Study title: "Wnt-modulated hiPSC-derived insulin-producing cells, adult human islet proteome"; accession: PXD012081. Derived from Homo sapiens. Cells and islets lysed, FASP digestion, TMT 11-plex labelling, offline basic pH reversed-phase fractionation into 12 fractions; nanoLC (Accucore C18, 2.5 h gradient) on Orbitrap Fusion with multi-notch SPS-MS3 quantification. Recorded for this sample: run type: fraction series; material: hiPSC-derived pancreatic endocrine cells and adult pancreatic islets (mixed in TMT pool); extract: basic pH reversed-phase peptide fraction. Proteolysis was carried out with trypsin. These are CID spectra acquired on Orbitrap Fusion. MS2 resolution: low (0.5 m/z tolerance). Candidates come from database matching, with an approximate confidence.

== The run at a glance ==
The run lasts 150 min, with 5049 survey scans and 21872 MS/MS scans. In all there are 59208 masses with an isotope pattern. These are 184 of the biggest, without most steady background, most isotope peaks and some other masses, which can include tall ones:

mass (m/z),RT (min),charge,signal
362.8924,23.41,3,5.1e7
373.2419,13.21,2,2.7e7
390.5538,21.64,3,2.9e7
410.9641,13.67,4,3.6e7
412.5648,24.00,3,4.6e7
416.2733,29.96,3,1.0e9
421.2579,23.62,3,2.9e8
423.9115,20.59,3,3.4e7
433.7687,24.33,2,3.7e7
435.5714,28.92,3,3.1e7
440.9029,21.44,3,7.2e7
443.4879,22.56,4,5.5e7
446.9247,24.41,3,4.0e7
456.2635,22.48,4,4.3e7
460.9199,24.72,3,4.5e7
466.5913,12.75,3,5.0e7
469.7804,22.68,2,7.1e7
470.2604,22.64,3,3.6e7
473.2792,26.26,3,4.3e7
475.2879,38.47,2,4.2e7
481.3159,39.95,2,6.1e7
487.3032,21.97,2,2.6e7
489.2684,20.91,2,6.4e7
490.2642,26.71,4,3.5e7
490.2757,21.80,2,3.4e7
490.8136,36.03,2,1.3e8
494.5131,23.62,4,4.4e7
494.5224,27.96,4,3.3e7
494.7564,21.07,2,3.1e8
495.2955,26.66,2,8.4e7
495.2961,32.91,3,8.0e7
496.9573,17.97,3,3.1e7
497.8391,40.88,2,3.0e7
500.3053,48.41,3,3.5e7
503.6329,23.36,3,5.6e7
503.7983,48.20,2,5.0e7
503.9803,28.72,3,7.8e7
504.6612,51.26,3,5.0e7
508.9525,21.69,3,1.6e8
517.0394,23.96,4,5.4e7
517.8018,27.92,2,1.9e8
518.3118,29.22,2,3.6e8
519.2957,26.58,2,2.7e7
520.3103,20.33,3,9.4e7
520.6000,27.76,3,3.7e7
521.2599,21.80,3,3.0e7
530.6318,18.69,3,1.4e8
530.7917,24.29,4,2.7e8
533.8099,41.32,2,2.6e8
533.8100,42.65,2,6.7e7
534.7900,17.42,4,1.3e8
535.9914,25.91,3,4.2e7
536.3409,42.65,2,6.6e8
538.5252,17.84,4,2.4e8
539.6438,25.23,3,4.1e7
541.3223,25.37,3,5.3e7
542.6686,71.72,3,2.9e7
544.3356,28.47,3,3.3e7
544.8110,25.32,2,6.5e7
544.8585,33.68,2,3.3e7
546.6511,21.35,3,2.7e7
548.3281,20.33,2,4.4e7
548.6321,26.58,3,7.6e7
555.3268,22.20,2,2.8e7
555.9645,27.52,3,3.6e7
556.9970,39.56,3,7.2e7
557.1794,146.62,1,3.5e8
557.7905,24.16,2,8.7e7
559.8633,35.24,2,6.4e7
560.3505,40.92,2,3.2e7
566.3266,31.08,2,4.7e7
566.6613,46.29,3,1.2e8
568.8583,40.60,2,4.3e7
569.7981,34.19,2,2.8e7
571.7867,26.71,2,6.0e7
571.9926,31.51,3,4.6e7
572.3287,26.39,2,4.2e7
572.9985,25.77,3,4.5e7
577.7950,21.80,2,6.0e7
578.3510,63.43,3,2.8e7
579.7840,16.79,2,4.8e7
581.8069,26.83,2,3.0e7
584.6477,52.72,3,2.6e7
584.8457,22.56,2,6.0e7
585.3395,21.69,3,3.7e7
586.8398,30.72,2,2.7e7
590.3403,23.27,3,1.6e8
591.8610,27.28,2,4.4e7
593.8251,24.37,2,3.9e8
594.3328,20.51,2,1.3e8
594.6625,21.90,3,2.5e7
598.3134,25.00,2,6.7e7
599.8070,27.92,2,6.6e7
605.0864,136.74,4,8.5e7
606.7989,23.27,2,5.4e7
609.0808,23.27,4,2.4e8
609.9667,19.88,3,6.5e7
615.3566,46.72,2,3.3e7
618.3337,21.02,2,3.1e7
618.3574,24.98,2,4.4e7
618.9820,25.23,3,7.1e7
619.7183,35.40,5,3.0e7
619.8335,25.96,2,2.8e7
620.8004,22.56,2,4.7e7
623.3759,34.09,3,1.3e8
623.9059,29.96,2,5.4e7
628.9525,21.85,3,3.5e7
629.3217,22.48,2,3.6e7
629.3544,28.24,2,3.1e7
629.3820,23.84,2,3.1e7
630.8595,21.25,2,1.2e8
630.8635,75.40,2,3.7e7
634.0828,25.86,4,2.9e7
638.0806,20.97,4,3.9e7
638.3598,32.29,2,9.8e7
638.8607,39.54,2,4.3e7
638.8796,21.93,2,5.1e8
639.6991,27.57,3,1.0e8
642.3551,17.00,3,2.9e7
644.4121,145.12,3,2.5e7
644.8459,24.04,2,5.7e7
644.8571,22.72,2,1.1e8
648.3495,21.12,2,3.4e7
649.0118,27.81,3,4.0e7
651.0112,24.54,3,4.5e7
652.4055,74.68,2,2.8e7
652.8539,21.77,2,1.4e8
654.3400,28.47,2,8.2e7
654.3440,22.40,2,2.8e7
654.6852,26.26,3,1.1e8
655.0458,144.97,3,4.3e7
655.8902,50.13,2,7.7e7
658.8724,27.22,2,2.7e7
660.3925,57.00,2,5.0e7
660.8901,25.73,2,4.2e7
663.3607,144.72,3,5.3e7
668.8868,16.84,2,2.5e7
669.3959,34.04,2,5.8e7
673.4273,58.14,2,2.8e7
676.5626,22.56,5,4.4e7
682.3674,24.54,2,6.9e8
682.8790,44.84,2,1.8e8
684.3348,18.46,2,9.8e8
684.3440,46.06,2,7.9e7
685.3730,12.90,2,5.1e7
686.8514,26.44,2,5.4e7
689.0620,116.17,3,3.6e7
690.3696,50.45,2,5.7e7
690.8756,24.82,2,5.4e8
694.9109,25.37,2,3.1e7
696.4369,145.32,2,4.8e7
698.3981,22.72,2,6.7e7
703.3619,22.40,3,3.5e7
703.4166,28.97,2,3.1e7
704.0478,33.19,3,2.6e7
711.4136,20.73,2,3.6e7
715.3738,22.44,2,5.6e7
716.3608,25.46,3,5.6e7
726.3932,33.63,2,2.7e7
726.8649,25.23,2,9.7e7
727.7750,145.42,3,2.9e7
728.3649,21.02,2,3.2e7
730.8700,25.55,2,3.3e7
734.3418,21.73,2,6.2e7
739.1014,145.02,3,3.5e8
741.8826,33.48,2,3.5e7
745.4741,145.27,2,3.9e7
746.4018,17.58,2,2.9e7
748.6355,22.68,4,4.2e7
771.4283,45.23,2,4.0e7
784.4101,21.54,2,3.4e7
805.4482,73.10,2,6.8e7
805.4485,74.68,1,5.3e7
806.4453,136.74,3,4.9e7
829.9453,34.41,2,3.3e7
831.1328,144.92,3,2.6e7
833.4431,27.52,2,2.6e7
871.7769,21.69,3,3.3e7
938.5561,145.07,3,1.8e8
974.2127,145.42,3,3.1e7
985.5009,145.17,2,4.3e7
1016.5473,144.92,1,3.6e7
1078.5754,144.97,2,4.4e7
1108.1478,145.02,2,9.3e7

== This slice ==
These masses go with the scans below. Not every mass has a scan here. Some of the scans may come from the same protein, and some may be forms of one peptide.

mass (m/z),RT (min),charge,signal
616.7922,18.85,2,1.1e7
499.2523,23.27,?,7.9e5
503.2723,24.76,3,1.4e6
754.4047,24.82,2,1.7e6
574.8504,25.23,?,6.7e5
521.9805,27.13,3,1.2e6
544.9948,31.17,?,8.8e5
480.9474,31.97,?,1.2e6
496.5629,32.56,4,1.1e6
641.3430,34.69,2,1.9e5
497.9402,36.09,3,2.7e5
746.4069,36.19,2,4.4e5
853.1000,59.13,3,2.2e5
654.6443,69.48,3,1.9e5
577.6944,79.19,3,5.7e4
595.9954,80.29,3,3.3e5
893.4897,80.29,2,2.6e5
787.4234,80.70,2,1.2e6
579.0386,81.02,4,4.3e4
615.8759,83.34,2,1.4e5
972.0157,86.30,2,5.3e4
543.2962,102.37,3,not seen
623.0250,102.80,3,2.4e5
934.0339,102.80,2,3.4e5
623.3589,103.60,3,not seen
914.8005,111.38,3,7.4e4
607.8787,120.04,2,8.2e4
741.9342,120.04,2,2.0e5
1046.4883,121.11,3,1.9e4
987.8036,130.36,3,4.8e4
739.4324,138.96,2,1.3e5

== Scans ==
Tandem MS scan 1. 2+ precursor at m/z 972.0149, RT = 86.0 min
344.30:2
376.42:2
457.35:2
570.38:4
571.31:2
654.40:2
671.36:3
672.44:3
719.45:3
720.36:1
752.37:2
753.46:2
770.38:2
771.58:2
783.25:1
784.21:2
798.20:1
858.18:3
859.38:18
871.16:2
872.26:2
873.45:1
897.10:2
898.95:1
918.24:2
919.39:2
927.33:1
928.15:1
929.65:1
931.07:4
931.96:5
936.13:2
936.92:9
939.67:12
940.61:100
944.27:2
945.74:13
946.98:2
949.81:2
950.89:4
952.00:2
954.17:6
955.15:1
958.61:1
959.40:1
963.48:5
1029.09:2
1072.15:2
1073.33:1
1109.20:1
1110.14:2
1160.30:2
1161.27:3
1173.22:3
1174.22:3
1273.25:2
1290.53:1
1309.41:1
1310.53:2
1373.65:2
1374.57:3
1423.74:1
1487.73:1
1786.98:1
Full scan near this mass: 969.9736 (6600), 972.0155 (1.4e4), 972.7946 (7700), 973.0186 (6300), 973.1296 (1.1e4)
Peptide call: [TMT6plex]-NLLTVTSSDEM[Oxidation]MK[TMT6plex] (50%); or [TMT6plex]-NLLTVTSSDEMM[Oxidation]K[TMT6plex] (45%)
Matched peaks for the leading candidate:
570.38 → b3+
671.36 → b4+
770.38 → b5+
940.61 → b7-H2O+
571.31 → b3+ M+1

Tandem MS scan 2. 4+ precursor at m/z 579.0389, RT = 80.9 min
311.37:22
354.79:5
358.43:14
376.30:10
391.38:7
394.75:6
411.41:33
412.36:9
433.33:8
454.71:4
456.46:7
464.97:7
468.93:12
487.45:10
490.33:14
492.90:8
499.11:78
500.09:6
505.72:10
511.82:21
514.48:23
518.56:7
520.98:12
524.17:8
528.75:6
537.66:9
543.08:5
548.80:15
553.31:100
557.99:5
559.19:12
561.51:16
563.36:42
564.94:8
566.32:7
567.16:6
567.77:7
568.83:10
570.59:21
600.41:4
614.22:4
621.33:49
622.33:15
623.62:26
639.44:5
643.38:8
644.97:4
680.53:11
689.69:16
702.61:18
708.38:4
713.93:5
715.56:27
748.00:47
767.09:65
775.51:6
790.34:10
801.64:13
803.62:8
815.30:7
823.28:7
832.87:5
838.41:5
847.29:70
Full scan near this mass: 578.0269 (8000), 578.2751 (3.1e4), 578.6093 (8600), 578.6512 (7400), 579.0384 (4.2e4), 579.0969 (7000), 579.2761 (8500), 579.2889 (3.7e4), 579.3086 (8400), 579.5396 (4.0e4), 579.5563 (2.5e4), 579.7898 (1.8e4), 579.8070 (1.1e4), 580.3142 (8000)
Peptide call: [TMT6plex]-ALFM[Oxidation]DITHDNEC[Carbamidomethyl]PIVHR (99%)
Matched peaks:
411.41 → y3+
621.33 → y5+
311.37 → y5++
570.59 → y9++
689.69 → y11++
803.62 → y13++
561.51 → b3+
708.38 → b4+
702.61 → b10++
767.09 → b11++
847.29 → b12++
680.53 → a4+ or y11-H2O++
412.36 → y3+ M+1
622.33 → y5+ M+1

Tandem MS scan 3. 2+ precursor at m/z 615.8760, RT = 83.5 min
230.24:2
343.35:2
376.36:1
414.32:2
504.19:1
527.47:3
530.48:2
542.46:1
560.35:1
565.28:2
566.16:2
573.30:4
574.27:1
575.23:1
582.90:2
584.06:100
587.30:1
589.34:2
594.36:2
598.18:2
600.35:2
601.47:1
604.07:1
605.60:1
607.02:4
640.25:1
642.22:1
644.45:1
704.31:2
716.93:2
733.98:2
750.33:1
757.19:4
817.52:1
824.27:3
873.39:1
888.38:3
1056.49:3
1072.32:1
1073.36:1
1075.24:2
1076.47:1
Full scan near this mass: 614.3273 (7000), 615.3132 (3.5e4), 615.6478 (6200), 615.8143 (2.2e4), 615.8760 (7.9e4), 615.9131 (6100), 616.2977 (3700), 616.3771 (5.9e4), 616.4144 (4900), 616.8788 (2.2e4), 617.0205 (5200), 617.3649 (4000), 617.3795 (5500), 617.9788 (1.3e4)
Peptide call: [TMT6plex]-LALPM[Oxidation]TALR (90%)
Matched peaks:
704.31 → y6+
888.38 → y8+
527.47 → b3+
1056.49 → b8+
589.34 → y5-H2O+

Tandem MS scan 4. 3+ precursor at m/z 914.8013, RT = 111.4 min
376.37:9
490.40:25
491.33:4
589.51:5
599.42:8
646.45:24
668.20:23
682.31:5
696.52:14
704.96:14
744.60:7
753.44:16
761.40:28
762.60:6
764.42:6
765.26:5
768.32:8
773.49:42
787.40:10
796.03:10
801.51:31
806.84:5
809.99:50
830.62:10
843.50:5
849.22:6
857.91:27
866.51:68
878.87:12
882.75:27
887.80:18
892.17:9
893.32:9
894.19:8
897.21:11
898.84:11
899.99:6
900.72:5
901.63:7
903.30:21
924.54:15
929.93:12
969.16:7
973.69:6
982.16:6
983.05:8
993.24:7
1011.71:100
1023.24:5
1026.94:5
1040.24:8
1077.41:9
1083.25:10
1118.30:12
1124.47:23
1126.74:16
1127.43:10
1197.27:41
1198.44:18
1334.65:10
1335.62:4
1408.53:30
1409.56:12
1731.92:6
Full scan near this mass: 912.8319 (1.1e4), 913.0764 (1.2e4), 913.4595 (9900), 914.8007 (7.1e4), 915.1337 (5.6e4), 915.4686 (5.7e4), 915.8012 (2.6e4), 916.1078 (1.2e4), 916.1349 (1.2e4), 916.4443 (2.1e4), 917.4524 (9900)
Peptide call: [TMT6plex]-M[Oxidation]YDLNSNNPNPIISYDGVNK[TMT6plex] (99%)
Matched peaks:
376.37 → y1+
490.40 → y2+
589.51 → y3+
646.45 → y4+
761.40 → y5+
924.54 → y6+
1011.71 → y7+
1124.47 → y8+
1334.65 → y10+
668.20 → y10++
773.49 → y12++
830.62 → y13++
887.80 → y14++
768.32 → b4+
1197.27 → b8+
599.42 → b8++
1408.53 → b10+
704.96 → b10++
753.44 → b11++
809.99 → b12++
1731.92 → b13+
866.51 → b13++
1077.41 → b17++
1127.43 → b18++
764.42 → y12-H2O++
1040.24 → b16-H2O++
1118.30 → b18-H2O++
491.33 → y2+ M+1
1198.44 → b8+ M+1
1335.62 → y10+ M+1
1409.56 → b10+ M+1

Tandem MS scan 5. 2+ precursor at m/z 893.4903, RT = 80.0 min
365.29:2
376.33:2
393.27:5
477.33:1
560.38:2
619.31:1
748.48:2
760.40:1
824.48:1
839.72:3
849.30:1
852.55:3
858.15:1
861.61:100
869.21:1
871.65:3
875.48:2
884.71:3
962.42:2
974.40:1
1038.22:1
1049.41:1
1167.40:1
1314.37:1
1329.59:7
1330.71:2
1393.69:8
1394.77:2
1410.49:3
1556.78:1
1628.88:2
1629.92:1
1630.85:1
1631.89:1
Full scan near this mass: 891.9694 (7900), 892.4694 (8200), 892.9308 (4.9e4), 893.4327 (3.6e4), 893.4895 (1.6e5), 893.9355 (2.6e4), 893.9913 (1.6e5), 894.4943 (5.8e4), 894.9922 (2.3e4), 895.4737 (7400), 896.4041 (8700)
Peptide call: [TMT6plex]-YPEETLSLM[Oxidation]TK[TMT6plex] (99%)
Matched peaks:
477.33 → y2+
1393.69 → y10+
393.27 → b1+
748.48 → b4+
1410.49 → b10+
884.71 → precursor-H2O++
1394.77 → y10+ M+1

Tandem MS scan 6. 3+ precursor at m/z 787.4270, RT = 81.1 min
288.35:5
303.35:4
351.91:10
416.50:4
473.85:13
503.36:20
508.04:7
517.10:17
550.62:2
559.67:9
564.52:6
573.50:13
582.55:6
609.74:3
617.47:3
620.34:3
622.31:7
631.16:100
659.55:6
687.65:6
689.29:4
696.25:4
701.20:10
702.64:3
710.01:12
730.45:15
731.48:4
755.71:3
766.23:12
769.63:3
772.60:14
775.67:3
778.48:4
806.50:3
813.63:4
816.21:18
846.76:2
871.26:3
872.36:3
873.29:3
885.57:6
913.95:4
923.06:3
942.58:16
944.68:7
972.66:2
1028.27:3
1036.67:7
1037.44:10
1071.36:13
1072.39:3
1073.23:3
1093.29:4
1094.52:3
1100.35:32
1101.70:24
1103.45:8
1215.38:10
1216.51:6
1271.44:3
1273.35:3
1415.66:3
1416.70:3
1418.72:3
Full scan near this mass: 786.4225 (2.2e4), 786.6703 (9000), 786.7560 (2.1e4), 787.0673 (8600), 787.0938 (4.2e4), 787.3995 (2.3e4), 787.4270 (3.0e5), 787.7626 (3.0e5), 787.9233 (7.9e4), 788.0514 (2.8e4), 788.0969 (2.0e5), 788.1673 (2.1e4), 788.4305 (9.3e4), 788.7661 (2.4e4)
Peptide call: [TMT6plex]-K[TMT6plex]DENSIN[Deamidated]GTPDITVEIR (95%)
Matched peaks:
617.47 → y5+
730.45 → y6+
942.58 → y8+
1100.35 → y10+
550.62 → y10++
1215.38 → y11+
1415.66 → y13+
351.91 → b2++
517.10 → b5++
573.50 → b6++
631.16 → b7++
659.55 → b8++
1418.72 → b9+
710.01 → b9++
816.21 → b11++
872.36 → b12++
923.06 → b13++
972.66 → b14++
1037.44 → b15++
701.20 → b9-H2O++ or b9-NH3++
731.48 → y6+ M+1
1216.51 → y11+ M+1
1416.70 → y13+ M+1

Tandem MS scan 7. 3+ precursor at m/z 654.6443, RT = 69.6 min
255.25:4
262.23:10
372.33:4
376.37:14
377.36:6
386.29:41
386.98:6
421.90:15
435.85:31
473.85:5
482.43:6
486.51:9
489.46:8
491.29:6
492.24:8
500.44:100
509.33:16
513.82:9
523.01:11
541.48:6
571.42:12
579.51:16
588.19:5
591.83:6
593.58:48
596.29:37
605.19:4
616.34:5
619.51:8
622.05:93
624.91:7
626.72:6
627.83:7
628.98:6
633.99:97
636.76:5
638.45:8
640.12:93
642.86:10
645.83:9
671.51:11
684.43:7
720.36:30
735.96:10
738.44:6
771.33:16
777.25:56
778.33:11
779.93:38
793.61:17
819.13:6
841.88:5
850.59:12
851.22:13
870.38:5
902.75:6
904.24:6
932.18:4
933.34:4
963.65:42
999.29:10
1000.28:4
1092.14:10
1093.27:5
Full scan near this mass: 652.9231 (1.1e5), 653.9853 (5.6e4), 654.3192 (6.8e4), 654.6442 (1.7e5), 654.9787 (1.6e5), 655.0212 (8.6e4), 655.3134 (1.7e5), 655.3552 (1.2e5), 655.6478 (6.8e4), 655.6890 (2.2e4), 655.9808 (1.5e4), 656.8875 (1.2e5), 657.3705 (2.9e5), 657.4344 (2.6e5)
Peptide call: [TMT6plex]-AAHFDVEWGVEDDSR (99%)
Matched peaks:
262.23 → y2+
492.24 → y4+
720.36 → y6+
777.25 → y7+
963.65 → y8+
482.43 → y8++
596.29 → y10++
372.33 → b2+
509.33 → b3+
255.25 → b3++
771.33 → b5+
386.29 → b5++
870.38 → b6+
435.85 → b6++
999.29 → b7+
500.44 → b7++
593.58 → b8++
622.05 → b9++
671.51 → b10++
735.96 → b11++
793.61 → b12++
851.22 → b13++
638.45 → b4-H2O+
778.33 → y7+ M+1
1000.28 → b7+ M+1

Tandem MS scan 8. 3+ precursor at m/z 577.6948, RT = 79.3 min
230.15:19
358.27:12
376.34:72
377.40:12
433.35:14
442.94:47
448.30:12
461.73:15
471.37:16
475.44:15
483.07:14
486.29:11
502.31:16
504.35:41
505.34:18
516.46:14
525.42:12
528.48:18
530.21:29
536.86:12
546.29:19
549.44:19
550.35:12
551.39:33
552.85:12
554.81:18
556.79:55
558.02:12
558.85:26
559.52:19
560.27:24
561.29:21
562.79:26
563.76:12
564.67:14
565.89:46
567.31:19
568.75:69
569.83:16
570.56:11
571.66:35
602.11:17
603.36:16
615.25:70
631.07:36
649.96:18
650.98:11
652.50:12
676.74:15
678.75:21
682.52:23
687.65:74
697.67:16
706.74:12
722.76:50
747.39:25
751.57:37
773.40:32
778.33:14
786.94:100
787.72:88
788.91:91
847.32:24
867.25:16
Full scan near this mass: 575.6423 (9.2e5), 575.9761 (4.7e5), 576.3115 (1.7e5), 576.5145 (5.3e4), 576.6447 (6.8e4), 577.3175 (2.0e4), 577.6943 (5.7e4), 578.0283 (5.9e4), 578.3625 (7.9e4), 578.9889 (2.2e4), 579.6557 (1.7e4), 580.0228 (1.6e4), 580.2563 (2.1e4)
Peptide call: [TMT6plex]-QIGSLRPFVQK[TMT6plex] (98%)
Matched peaks:
376.34 → y1+
504.35 → y2+
603.36 → y3+
502.31 → y6++
558.85 → y7++
631.07 → y9++
687.65 → y10++
471.37 → b2+
615.25 → b4+
442.94 → b6++
486.29 → y2-H2O+
358.27 → b1+ or y1-H2O+
571.66 → precursor-H2O+++
377.40 → y1+ M+1
505.34 → y2+ M+1

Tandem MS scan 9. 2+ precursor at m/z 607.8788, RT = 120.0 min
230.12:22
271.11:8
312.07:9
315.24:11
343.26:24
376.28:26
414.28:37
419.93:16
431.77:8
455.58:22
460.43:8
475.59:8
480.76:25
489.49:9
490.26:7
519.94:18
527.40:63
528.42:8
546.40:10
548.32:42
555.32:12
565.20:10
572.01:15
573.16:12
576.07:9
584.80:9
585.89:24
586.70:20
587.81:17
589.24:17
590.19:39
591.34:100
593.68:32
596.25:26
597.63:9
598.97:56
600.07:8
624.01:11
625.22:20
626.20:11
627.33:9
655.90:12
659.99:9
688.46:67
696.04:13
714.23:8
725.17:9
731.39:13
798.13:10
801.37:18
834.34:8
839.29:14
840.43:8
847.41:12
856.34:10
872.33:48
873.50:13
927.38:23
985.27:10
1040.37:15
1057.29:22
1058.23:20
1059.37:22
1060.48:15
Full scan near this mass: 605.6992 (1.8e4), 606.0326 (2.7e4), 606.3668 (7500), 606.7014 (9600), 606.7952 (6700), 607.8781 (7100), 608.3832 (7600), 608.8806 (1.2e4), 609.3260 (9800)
Relative to scan 3, the neutral mass is about 15.99 Da lighter. Recurring here: that scan's b3+. Shifted by that mass: that scan's y6+ to 688.46, y8+ to 872.33.
Peptide call: [TMT6plex]-LALPMTALR (99%)
Matched peaks:
460.43 → y4+
591.34 → y5+
688.46 → y6+
801.37 → y7+
872.33 → y8+
343.26 → b1+
414.28 → b2+
527.40 → b3+
856.34 → b6+
927.38 → b7+
315.24 → a1+
598.97 → precursor-H2O++
528.42 → b3+ M+1
873.50 → y8+ M+1

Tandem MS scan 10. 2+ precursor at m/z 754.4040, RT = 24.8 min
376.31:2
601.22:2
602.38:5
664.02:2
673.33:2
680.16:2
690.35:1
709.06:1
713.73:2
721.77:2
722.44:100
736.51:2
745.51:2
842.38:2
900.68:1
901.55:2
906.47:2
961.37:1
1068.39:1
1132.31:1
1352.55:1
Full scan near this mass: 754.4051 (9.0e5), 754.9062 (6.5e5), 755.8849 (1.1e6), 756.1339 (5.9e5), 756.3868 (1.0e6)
Peptide call: [TMT6plex]-GLM[Oxidation]C[Carbamidomethyl]QAPEK[TMT6plex] (90%)
Matched peaks:
376.31 → y1+
602.38 → y3+
906.47 → b6+
745.51 → precursor-H2O++

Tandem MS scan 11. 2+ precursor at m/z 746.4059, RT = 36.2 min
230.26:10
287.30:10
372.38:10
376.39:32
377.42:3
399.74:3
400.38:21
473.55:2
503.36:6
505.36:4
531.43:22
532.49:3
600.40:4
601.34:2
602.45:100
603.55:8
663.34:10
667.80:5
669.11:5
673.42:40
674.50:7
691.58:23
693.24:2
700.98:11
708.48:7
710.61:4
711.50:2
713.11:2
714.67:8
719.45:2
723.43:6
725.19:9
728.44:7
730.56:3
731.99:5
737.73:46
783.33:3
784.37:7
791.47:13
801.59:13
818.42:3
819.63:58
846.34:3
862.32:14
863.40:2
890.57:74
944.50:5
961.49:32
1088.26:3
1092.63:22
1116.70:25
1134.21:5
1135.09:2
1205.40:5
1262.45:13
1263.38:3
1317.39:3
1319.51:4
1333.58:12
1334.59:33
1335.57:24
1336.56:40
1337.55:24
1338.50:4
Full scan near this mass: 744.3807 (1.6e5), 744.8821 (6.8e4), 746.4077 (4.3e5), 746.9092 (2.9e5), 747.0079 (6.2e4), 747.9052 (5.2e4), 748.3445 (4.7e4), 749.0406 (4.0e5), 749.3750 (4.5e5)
Compared with scan 10, the neutral mass is about 16.00 Da lighter. Shared peaks include that scan's y1+ and y3+. Moved by the same mass: scan 10's b6+ to 890.57.
Peptide call: [TMT6plex]-GLMC[Carbamidomethyl]QAPEK[TMT6plex] (99%)
Matched peaks:
376.39 → y1+
505.36 → y2+
602.45 → y3+
673.42 → y4+
801.59 → y5+
961.49 → y6+
1092.63 → y7+
287.30 → b1+
400.38 → b2+
531.43 → b3+
691.58 → b4+
819.63 → b5+
890.57 → b6+
1116.70 → b8+
944.50 → y6-NH3+
372.38 → a2+
503.36 → a3+
791.47 → a5+
737.73 → precursor-H2O++
377.42 → y1+ M+1
532.49 → b3+ M+1
674.50 → y4+ M+1

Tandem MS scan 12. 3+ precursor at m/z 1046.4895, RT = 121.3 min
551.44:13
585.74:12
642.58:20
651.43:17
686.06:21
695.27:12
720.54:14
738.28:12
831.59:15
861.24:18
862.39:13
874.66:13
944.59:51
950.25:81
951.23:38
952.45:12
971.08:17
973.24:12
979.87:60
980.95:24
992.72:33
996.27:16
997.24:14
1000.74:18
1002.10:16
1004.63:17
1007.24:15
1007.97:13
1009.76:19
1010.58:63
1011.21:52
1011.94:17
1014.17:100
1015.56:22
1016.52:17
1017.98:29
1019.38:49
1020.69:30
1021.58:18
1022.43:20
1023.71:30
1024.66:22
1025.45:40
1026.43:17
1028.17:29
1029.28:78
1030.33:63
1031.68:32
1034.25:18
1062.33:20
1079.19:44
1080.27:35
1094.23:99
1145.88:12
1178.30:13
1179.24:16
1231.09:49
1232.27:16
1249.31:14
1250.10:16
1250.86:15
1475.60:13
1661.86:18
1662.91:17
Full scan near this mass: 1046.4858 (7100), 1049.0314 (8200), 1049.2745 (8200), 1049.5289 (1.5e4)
Peptide call: [TMT6plex]-EHNSM[Oxidation]WASLSSPDAEAVEPDFSSIER picked at isotope +1 (85%)
Matched peaks:
738.28 → y6+
950.25 → y8+
1079.19 → y9+
1178.30 → y10+
1249.31 → y11+
831.59 → y15++
874.66 → y16++
551.44 → b7++
651.43 → b9++
1475.60 → b11+
944.59 → b15++
979.87 → b16++
1029.28 → b17++
1094.23 → b18++
1062.33 → y9-NH3+
951.23 → y8+ M+1
1080.27 → y9+ M+1

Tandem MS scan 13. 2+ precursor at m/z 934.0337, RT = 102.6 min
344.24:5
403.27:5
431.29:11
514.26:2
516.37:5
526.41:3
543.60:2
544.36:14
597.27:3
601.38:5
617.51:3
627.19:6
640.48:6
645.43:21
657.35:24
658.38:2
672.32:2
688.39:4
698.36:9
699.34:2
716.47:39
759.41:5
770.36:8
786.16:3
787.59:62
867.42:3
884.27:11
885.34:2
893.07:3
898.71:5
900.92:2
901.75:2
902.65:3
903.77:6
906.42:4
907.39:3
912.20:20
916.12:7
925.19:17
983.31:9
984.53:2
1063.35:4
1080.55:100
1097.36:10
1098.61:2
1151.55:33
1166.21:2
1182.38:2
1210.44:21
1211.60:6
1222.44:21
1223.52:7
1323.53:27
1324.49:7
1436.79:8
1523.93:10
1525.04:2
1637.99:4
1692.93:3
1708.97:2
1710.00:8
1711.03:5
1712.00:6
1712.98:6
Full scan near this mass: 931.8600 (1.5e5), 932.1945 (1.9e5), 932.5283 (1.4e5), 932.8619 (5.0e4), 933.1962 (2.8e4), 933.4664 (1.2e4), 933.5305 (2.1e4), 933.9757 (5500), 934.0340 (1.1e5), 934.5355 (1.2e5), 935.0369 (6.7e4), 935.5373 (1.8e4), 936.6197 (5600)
Peptide call: [TMT6plex]-NSLTAAPVNLPGTNLR (99%)
Matched peaks:
657.35 → y6+
1080.55 → y10+
1151.55 → y11+
1222.44 → y12+
1323.53 → y13+
1436.79 → y14+
1523.93 → y15+
344.24 → b1+
431.29 → b2+
544.36 → b3+
645.43 → b4+
716.47 → b5+
787.59 → b6+
1097.36 → b9+
1210.44 → b10+
1692.93 → b15+
526.41 → b3-H2O+
627.19 → b4-H2O+
698.36 → b5-H2O+
403.27 → a2+
516.37 → a3+
688.39 → a5+
759.41 → a6+
884.27 → b7+ or y8+
983.31 → y9+ or b8+
925.19 → precursor-H2O++
658.38 → y6+ M+1
1211.60 → b10+ M+1
1223.52 → y12+ M+1
1324.49 → y13+ M+1
1525.04 → y15+ M+1

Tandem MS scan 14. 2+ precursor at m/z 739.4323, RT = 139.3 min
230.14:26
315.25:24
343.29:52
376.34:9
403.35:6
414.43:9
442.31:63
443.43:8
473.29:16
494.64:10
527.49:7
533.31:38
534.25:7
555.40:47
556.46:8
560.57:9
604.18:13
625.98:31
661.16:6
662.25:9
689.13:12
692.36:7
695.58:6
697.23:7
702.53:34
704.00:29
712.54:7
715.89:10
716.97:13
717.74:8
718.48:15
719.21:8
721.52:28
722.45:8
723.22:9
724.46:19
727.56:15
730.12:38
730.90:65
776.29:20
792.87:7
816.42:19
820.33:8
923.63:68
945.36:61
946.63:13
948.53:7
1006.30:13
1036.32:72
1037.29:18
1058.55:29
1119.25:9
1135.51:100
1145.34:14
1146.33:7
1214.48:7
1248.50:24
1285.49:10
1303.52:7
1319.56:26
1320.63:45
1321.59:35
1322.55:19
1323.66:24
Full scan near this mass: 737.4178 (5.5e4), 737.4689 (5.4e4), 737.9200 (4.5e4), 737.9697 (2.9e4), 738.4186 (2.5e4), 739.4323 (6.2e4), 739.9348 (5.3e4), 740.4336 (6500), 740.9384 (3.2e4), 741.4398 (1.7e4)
Peptide call: [TMT6plex]-LVIFNELSSAR (99%)
Matched peaks:
533.31 → y5+
662.25 → y6+
776.29 → y7+
923.63 → y8+
1036.32 → y9+
1135.51 → y10+
343.29 → b1+
442.31 → b2+
555.40 → b3+
702.53 → b4+
816.42 → b5+
945.36 → b6+
1058.55 → b7+
1303.52 → b10+
1214.48 → b9-H2O+
315.25 → a1+
414.43 → a2+
527.49 → a3+
730.12 → precursor-H2O++
443.43 → b2+ M+1
534.25 → y5+ M+1
556.46 → b3+ M+1
1037.29 → y9+ M+1

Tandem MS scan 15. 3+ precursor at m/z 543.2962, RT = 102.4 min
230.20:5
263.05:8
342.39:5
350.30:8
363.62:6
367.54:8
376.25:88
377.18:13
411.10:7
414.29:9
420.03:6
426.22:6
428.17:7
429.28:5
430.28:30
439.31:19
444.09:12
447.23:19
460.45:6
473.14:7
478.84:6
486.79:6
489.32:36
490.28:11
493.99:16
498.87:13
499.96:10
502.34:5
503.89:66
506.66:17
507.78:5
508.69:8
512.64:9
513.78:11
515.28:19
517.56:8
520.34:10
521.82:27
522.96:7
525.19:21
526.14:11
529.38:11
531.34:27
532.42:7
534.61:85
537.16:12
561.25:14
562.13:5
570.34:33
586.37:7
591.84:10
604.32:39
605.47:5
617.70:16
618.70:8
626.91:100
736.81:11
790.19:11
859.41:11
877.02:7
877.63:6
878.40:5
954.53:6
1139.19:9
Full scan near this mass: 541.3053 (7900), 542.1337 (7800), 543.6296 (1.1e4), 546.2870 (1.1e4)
Peptide call: [TMT6plex]-WESSASFDLK[TMT6plex] (99%)
Matched peaks:
376.25 → y1+
489.32 → y2+
604.32 → y3+
420.03 → y5++
498.87 → y7++
790.19 → b5+
439.31 → b6++
512.64 → b7++
570.34 → b8++
626.91 → b9++
586.37 → y3-H2O+
859.41 → b6-H2O+
430.28 → b6-H2O++
503.89 → b7-H2O++
561.25 → b8-H2O++
377.18 → y1+ M+1
490.28 → y2+ M+1
605.47 → y3+ M+1

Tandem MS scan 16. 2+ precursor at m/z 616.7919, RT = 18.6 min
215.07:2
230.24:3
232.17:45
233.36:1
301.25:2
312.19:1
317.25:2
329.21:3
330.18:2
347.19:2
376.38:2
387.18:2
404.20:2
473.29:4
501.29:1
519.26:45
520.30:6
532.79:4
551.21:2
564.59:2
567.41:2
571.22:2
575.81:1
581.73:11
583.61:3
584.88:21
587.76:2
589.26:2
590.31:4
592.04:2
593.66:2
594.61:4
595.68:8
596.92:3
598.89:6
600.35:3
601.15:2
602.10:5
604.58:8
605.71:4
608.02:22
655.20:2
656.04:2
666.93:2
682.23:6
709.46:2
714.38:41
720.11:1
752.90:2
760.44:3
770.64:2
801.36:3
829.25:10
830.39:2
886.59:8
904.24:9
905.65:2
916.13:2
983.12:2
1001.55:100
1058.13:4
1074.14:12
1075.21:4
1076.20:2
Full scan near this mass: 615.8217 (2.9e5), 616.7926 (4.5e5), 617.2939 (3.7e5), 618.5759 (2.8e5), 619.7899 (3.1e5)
Peptide call: none found

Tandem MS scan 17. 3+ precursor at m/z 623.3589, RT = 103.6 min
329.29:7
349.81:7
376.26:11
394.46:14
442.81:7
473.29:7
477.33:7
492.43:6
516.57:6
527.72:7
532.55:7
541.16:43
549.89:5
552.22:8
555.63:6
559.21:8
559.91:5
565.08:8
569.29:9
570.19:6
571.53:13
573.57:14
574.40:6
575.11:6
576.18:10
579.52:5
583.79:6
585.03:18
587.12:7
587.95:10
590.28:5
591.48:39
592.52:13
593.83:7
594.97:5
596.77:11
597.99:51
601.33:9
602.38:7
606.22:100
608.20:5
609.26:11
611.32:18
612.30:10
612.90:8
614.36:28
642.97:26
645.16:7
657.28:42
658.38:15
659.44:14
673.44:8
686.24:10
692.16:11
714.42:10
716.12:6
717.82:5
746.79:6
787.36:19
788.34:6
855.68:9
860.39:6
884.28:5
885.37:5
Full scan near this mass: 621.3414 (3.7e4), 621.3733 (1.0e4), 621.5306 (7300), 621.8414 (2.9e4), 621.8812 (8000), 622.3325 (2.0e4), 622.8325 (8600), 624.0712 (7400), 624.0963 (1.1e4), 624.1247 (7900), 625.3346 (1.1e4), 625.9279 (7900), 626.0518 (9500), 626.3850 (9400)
Peptide call: [TMT6plex]-NSLTAAPVNLPGTNLR picked at isotope +1 (30%)
Matched peaks:
657.28 → y6+
541.16 → y10++
576.18 → y11++
787.36 → b6+
606.22 → b10++
658.38 → y6+ M+1
788.34 → b6+ M+1

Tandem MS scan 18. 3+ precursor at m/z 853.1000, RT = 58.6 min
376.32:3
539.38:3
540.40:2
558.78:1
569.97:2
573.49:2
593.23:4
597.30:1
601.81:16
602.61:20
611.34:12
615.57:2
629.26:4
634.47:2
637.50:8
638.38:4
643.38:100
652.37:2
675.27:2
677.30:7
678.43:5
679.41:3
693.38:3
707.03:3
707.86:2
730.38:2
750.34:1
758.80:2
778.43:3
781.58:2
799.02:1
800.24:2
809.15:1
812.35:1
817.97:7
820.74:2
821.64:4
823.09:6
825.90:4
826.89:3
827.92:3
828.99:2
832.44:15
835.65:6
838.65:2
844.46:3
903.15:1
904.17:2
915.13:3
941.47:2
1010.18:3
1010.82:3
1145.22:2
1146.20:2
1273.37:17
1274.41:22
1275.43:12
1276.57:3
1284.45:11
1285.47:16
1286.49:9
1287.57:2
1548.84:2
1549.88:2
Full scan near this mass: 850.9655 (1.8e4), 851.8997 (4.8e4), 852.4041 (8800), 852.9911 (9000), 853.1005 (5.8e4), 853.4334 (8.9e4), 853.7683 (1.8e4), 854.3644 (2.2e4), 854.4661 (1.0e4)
Peptide call: [TMT6plex]-ATQM[Oxidation]PEGGQGAPPM[Oxidation]YQLYK[TMT6plex] (90%)
Matched peaks:
376.32 → y1+
539.38 → y2+
1284.45 → y8+
707.03 → y10++
677.30 → b4+
601.81 → b10++
1273.37 → b11+
637.50 → b11++
1010.18 → b17++
540.40 → y2+ M+1

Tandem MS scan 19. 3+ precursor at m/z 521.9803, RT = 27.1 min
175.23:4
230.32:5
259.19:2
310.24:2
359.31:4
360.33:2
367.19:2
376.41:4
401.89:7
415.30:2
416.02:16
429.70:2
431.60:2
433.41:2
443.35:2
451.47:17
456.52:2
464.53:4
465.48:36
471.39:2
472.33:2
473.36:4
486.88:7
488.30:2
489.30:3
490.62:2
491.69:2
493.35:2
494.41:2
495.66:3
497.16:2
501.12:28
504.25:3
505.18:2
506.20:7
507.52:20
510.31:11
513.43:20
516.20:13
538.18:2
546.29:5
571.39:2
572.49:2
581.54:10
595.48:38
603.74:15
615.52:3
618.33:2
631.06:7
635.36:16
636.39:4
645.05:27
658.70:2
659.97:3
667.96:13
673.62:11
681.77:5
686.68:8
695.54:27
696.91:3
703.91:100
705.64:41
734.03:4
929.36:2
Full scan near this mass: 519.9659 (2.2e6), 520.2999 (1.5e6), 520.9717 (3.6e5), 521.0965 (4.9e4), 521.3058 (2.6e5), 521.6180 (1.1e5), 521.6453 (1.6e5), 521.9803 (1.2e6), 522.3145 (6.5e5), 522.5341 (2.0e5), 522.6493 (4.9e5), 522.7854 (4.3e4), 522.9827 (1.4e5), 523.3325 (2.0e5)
Peptide call: [TMT6plex]-ENK[TMT6plex]VPYVTR (99%)
Matched peaks:
175.23 → y1+
635.36 → y5+
546.29 → y7++
603.74 → y8++
359.31 → b1+
473.36 → b2+
416.02 → b3++
465.48 → b4++
595.48 → b6++
645.05 → b7++
695.54 → b8++
686.68 → b8-H2O++
516.20 → precursor-H2O+++
636.39 → y5+ M+1

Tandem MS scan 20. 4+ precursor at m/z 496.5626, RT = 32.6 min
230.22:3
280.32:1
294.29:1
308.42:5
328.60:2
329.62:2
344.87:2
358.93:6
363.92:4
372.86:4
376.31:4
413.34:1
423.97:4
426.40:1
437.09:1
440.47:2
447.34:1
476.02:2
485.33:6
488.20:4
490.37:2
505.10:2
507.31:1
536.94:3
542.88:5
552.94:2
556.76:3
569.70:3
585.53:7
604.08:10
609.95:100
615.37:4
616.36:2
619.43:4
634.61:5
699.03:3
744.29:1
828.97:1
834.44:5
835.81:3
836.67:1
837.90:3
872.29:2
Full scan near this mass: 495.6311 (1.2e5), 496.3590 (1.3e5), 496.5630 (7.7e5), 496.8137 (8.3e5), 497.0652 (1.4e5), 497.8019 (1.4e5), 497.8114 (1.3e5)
Peptide call: [TMT6plex]-K[TMT6plex]EYEELK[TMT6plex]K[TMT6plex] (90%)
Matched peaks:
376.31 → y1+
552.94 → y5++
634.61 → y6++
699.03 → y7++

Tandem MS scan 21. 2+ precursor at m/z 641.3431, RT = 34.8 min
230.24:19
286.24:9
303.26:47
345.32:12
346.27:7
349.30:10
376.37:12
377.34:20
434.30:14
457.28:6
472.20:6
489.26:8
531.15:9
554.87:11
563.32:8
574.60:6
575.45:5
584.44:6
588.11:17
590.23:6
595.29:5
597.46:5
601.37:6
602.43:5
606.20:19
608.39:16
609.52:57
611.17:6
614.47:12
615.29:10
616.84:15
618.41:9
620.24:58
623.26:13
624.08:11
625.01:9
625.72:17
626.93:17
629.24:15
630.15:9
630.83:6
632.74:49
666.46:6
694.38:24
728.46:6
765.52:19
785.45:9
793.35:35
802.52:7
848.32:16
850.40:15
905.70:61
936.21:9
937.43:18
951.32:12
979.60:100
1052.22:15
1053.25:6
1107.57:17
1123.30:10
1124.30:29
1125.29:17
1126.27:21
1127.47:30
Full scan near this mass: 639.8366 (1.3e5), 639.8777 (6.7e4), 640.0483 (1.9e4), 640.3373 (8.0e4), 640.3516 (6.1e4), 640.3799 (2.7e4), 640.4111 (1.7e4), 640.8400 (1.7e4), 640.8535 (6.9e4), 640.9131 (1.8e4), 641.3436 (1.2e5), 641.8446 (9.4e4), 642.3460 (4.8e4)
Peptide call: [TMT6plex]-FGPYVGEQR (99%)
Matched peaks:
303.26 → y2+
489.26 → y4+
588.11 → y5+
376.37 → y6++
848.32 → y7+
905.70 → y8+
377.34 → b1+
434.30 → b2+
531.15 → b3+
694.38 → b4+
793.35 → b5+
850.40 → b6+
979.60 → b7+
1107.57 → b8+
472.20 → y4-NH3+
349.30 → a1+
666.46 → a4+
632.74 → precursor-H2O++

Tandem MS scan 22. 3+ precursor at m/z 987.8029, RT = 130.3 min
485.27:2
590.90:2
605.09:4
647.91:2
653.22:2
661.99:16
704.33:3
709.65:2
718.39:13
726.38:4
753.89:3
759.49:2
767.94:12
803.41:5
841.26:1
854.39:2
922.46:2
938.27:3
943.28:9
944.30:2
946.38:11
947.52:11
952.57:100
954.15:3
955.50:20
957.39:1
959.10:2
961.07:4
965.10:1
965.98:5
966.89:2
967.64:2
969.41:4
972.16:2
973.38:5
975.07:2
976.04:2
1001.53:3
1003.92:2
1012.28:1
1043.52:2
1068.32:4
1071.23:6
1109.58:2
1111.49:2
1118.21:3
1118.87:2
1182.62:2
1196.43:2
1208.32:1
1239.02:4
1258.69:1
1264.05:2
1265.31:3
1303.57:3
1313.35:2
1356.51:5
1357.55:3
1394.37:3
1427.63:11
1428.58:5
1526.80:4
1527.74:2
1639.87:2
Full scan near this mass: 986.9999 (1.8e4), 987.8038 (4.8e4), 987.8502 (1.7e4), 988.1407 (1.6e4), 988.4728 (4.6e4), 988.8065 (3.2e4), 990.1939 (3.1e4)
Peptide call: [TMT6plex]-FAGC[Carbamidomethyl]YDQHNLVAC[Carbamidomethyl]QINDQIFYR (99%)
Matched peaks:
485.27 → y3+
726.38 → y5+
955.50 → y7+
1068.32 → y8+
1196.43 → y9+
1356.51 → y10+
1427.63 → y11+
1526.80 → y12+
946.38 → y15++
943.28 → b6+
1071.23 → b7+
661.99 → b9++
718.39 → b10++
767.94 → b11++
803.41 → b12++
947.52 → b14++
1003.92 → b15++
1182.62 → b18++
1239.02 → b19++
1394.37 → b21++
1109.58 → b17-H2O++
1303.57 → b20-H2O++
944.30 → b6+ M+1
1357.55 → y10+ M+1
1428.58 → y11+ M+1
1527.74 → y12+ M+1

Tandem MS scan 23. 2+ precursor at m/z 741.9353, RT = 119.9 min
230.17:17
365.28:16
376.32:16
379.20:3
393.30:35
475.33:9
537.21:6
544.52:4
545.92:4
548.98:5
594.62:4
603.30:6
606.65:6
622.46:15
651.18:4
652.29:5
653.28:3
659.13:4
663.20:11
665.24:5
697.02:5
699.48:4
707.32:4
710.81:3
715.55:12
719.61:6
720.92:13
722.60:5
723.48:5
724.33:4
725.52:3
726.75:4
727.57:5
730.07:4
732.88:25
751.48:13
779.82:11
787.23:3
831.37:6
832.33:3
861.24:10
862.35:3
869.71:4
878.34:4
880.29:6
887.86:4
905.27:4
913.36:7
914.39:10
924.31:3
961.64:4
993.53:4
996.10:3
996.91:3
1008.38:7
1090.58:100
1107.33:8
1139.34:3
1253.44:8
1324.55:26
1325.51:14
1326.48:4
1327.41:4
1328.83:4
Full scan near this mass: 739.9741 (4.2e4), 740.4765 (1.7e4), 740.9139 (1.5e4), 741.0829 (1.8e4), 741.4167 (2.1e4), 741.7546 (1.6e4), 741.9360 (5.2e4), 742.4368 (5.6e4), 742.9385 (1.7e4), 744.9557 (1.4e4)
Peptide call: [TMT6plex]-YPLEEFVK[TMT6plex] (99%)
Matched peaks:
376.32 → y1+
475.33 → y2+
622.46 → y3+
751.48 → y4+
993.53 → y6+
1090.58 → y7+
545.92 → y7++
393.30 → b1+
603.30 → b3+
861.24 → b5+
1008.38 → b6+
365.28 → a1+
732.88 → precursor-H2O++

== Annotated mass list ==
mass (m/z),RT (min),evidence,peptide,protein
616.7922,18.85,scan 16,no label,-
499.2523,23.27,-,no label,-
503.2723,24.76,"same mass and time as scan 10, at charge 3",[TMT6plex]-GLM[Oxidation]C[Carbamidomethyl]QAPEK[TMT6plex],FLRT3
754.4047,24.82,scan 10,[TMT6plex]-GLM[Oxidation]C[Carbamidomethyl]QAPEK[TMT6plex],FLRT3
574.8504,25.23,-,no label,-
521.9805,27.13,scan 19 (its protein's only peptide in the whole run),[TMT6plex]-ENK[TMT6plex]VPYVTR,PDPK1 (or a close relative) (rests on one peptide)
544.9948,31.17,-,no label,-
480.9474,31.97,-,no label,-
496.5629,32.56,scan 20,[TMT6plex]-K[TMT6plex]EYEELK[TMT6plex]K[TMT6plex],POFUT2
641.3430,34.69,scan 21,[TMT6plex]-FGPYVGEQR,MECOM
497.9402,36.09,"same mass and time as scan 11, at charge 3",[TMT6plex]-GLMC[Carbamidomethyl]QAPEK[TMT6plex],FLRT3
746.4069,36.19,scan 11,[TMT6plex]-GLMC[Carbamidomethyl]QAPEK[TMT6plex],FLRT3
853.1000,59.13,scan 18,[TMT6plex]-ATQM[Oxidation]PEGGQGAPPM[Oxidation]YQLYK[TMT6plex],PRKDC
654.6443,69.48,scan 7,[TMT6plex]-AAHFDVEWGVEDDSR,CHD2
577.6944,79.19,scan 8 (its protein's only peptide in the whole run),[TMT6plex]-QIGSLRPFVQK[TMT6plex],CRYBG1 (rests on one peptide)
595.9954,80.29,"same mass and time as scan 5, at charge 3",[TMT6plex]-YPEETLSLM[Oxidation]TK[TMT6plex],PRKDC
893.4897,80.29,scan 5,[TMT6plex]-YPEETLSLM[Oxidation]TK[TMT6plex],PRKDC
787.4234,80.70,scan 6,[TMT6plex]-K[TMT6plex]DENSIN[Deamidated]GTPDITVEIR,AGL
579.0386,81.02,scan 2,[TMT6plex]-ALFM[Oxidation]DITHDNEC[Carbamidomethyl]PIVHR,AGL
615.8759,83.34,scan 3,[TMT6plex]-LALPM[Oxidation]TALR,FLRT3
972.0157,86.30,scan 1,[TMT6plex]-NLLTVTSSDEM[Oxidation]MK[TMT6plex] (site uncertain),PRKDC
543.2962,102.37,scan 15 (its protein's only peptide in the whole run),[TMT6plex]-WESSASFDLK[TMT6plex],ARHGEF18 (rests on one peptide)
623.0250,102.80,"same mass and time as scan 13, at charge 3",[TMT6plex]-NSLTAAPVNLPGTNLR,FLRT3
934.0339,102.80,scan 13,[TMT6plex]-NSLTAAPVNLPGTNLR,FLRT3
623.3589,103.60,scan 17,[TMT6plex]-NSLTAAPVNLPGTNLR picked at isotope +1 (only a guess),"FLRT3, if the peptide is right"
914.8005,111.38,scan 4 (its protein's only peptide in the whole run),[TMT6plex]-M[Oxidation]YDLNSNNPNPIISYDGVNK[TMT6plex],MLST8 (rests on one peptide)
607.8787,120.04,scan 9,[TMT6plex]-LALPMTALR,FLRT3
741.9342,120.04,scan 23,[TMT6plex]-YPLEEFVK[TMT6plex],ABAT
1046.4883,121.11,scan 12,[TMT6plex]-EHNSM[Oxidation]WASLSSPDAEAVEPDFSSIER picked at isotope +1,INF2
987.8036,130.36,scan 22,[TMT6plex]-FAGC[Carbamidomethyl]YDQHNLVAC[Carbamidomethyl]QINDQIFYR,MECOM
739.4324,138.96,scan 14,[TMT6plex]-LVIFNELSSAR,INTS1

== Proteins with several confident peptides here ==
- Scans 1, 5 and 18: 3 peptides of DNA-dependent protein kinase catalytic subunit (PRKDC, P78527). These scans cover residues 869-881, 945-963 and 3475-3485 of its 4128 residues.
- Scans 2 and 6: 2 peptides of Glycogen debranching enzyme (AGL, P35573). These scans cover residues 619-635 and 791-807 of its 1532 residues.
- Scans 3, 9, 10, 11 and 13: 3 peptides of Leucine-rich repeat transmembrane protein FLRT3 (FLRT3, Q9NZU0). These scans cover residues 235-250, 331-339 and 429-437 of its 649 residues. Scan 17 may belong here too.
- Scans 21 and 22: 2 peptides of Histone-lysine N-methyltransferase MECOM (MECOM, Q03112). These scans cover residues 106-114 and 153-174 of its 1230 residues.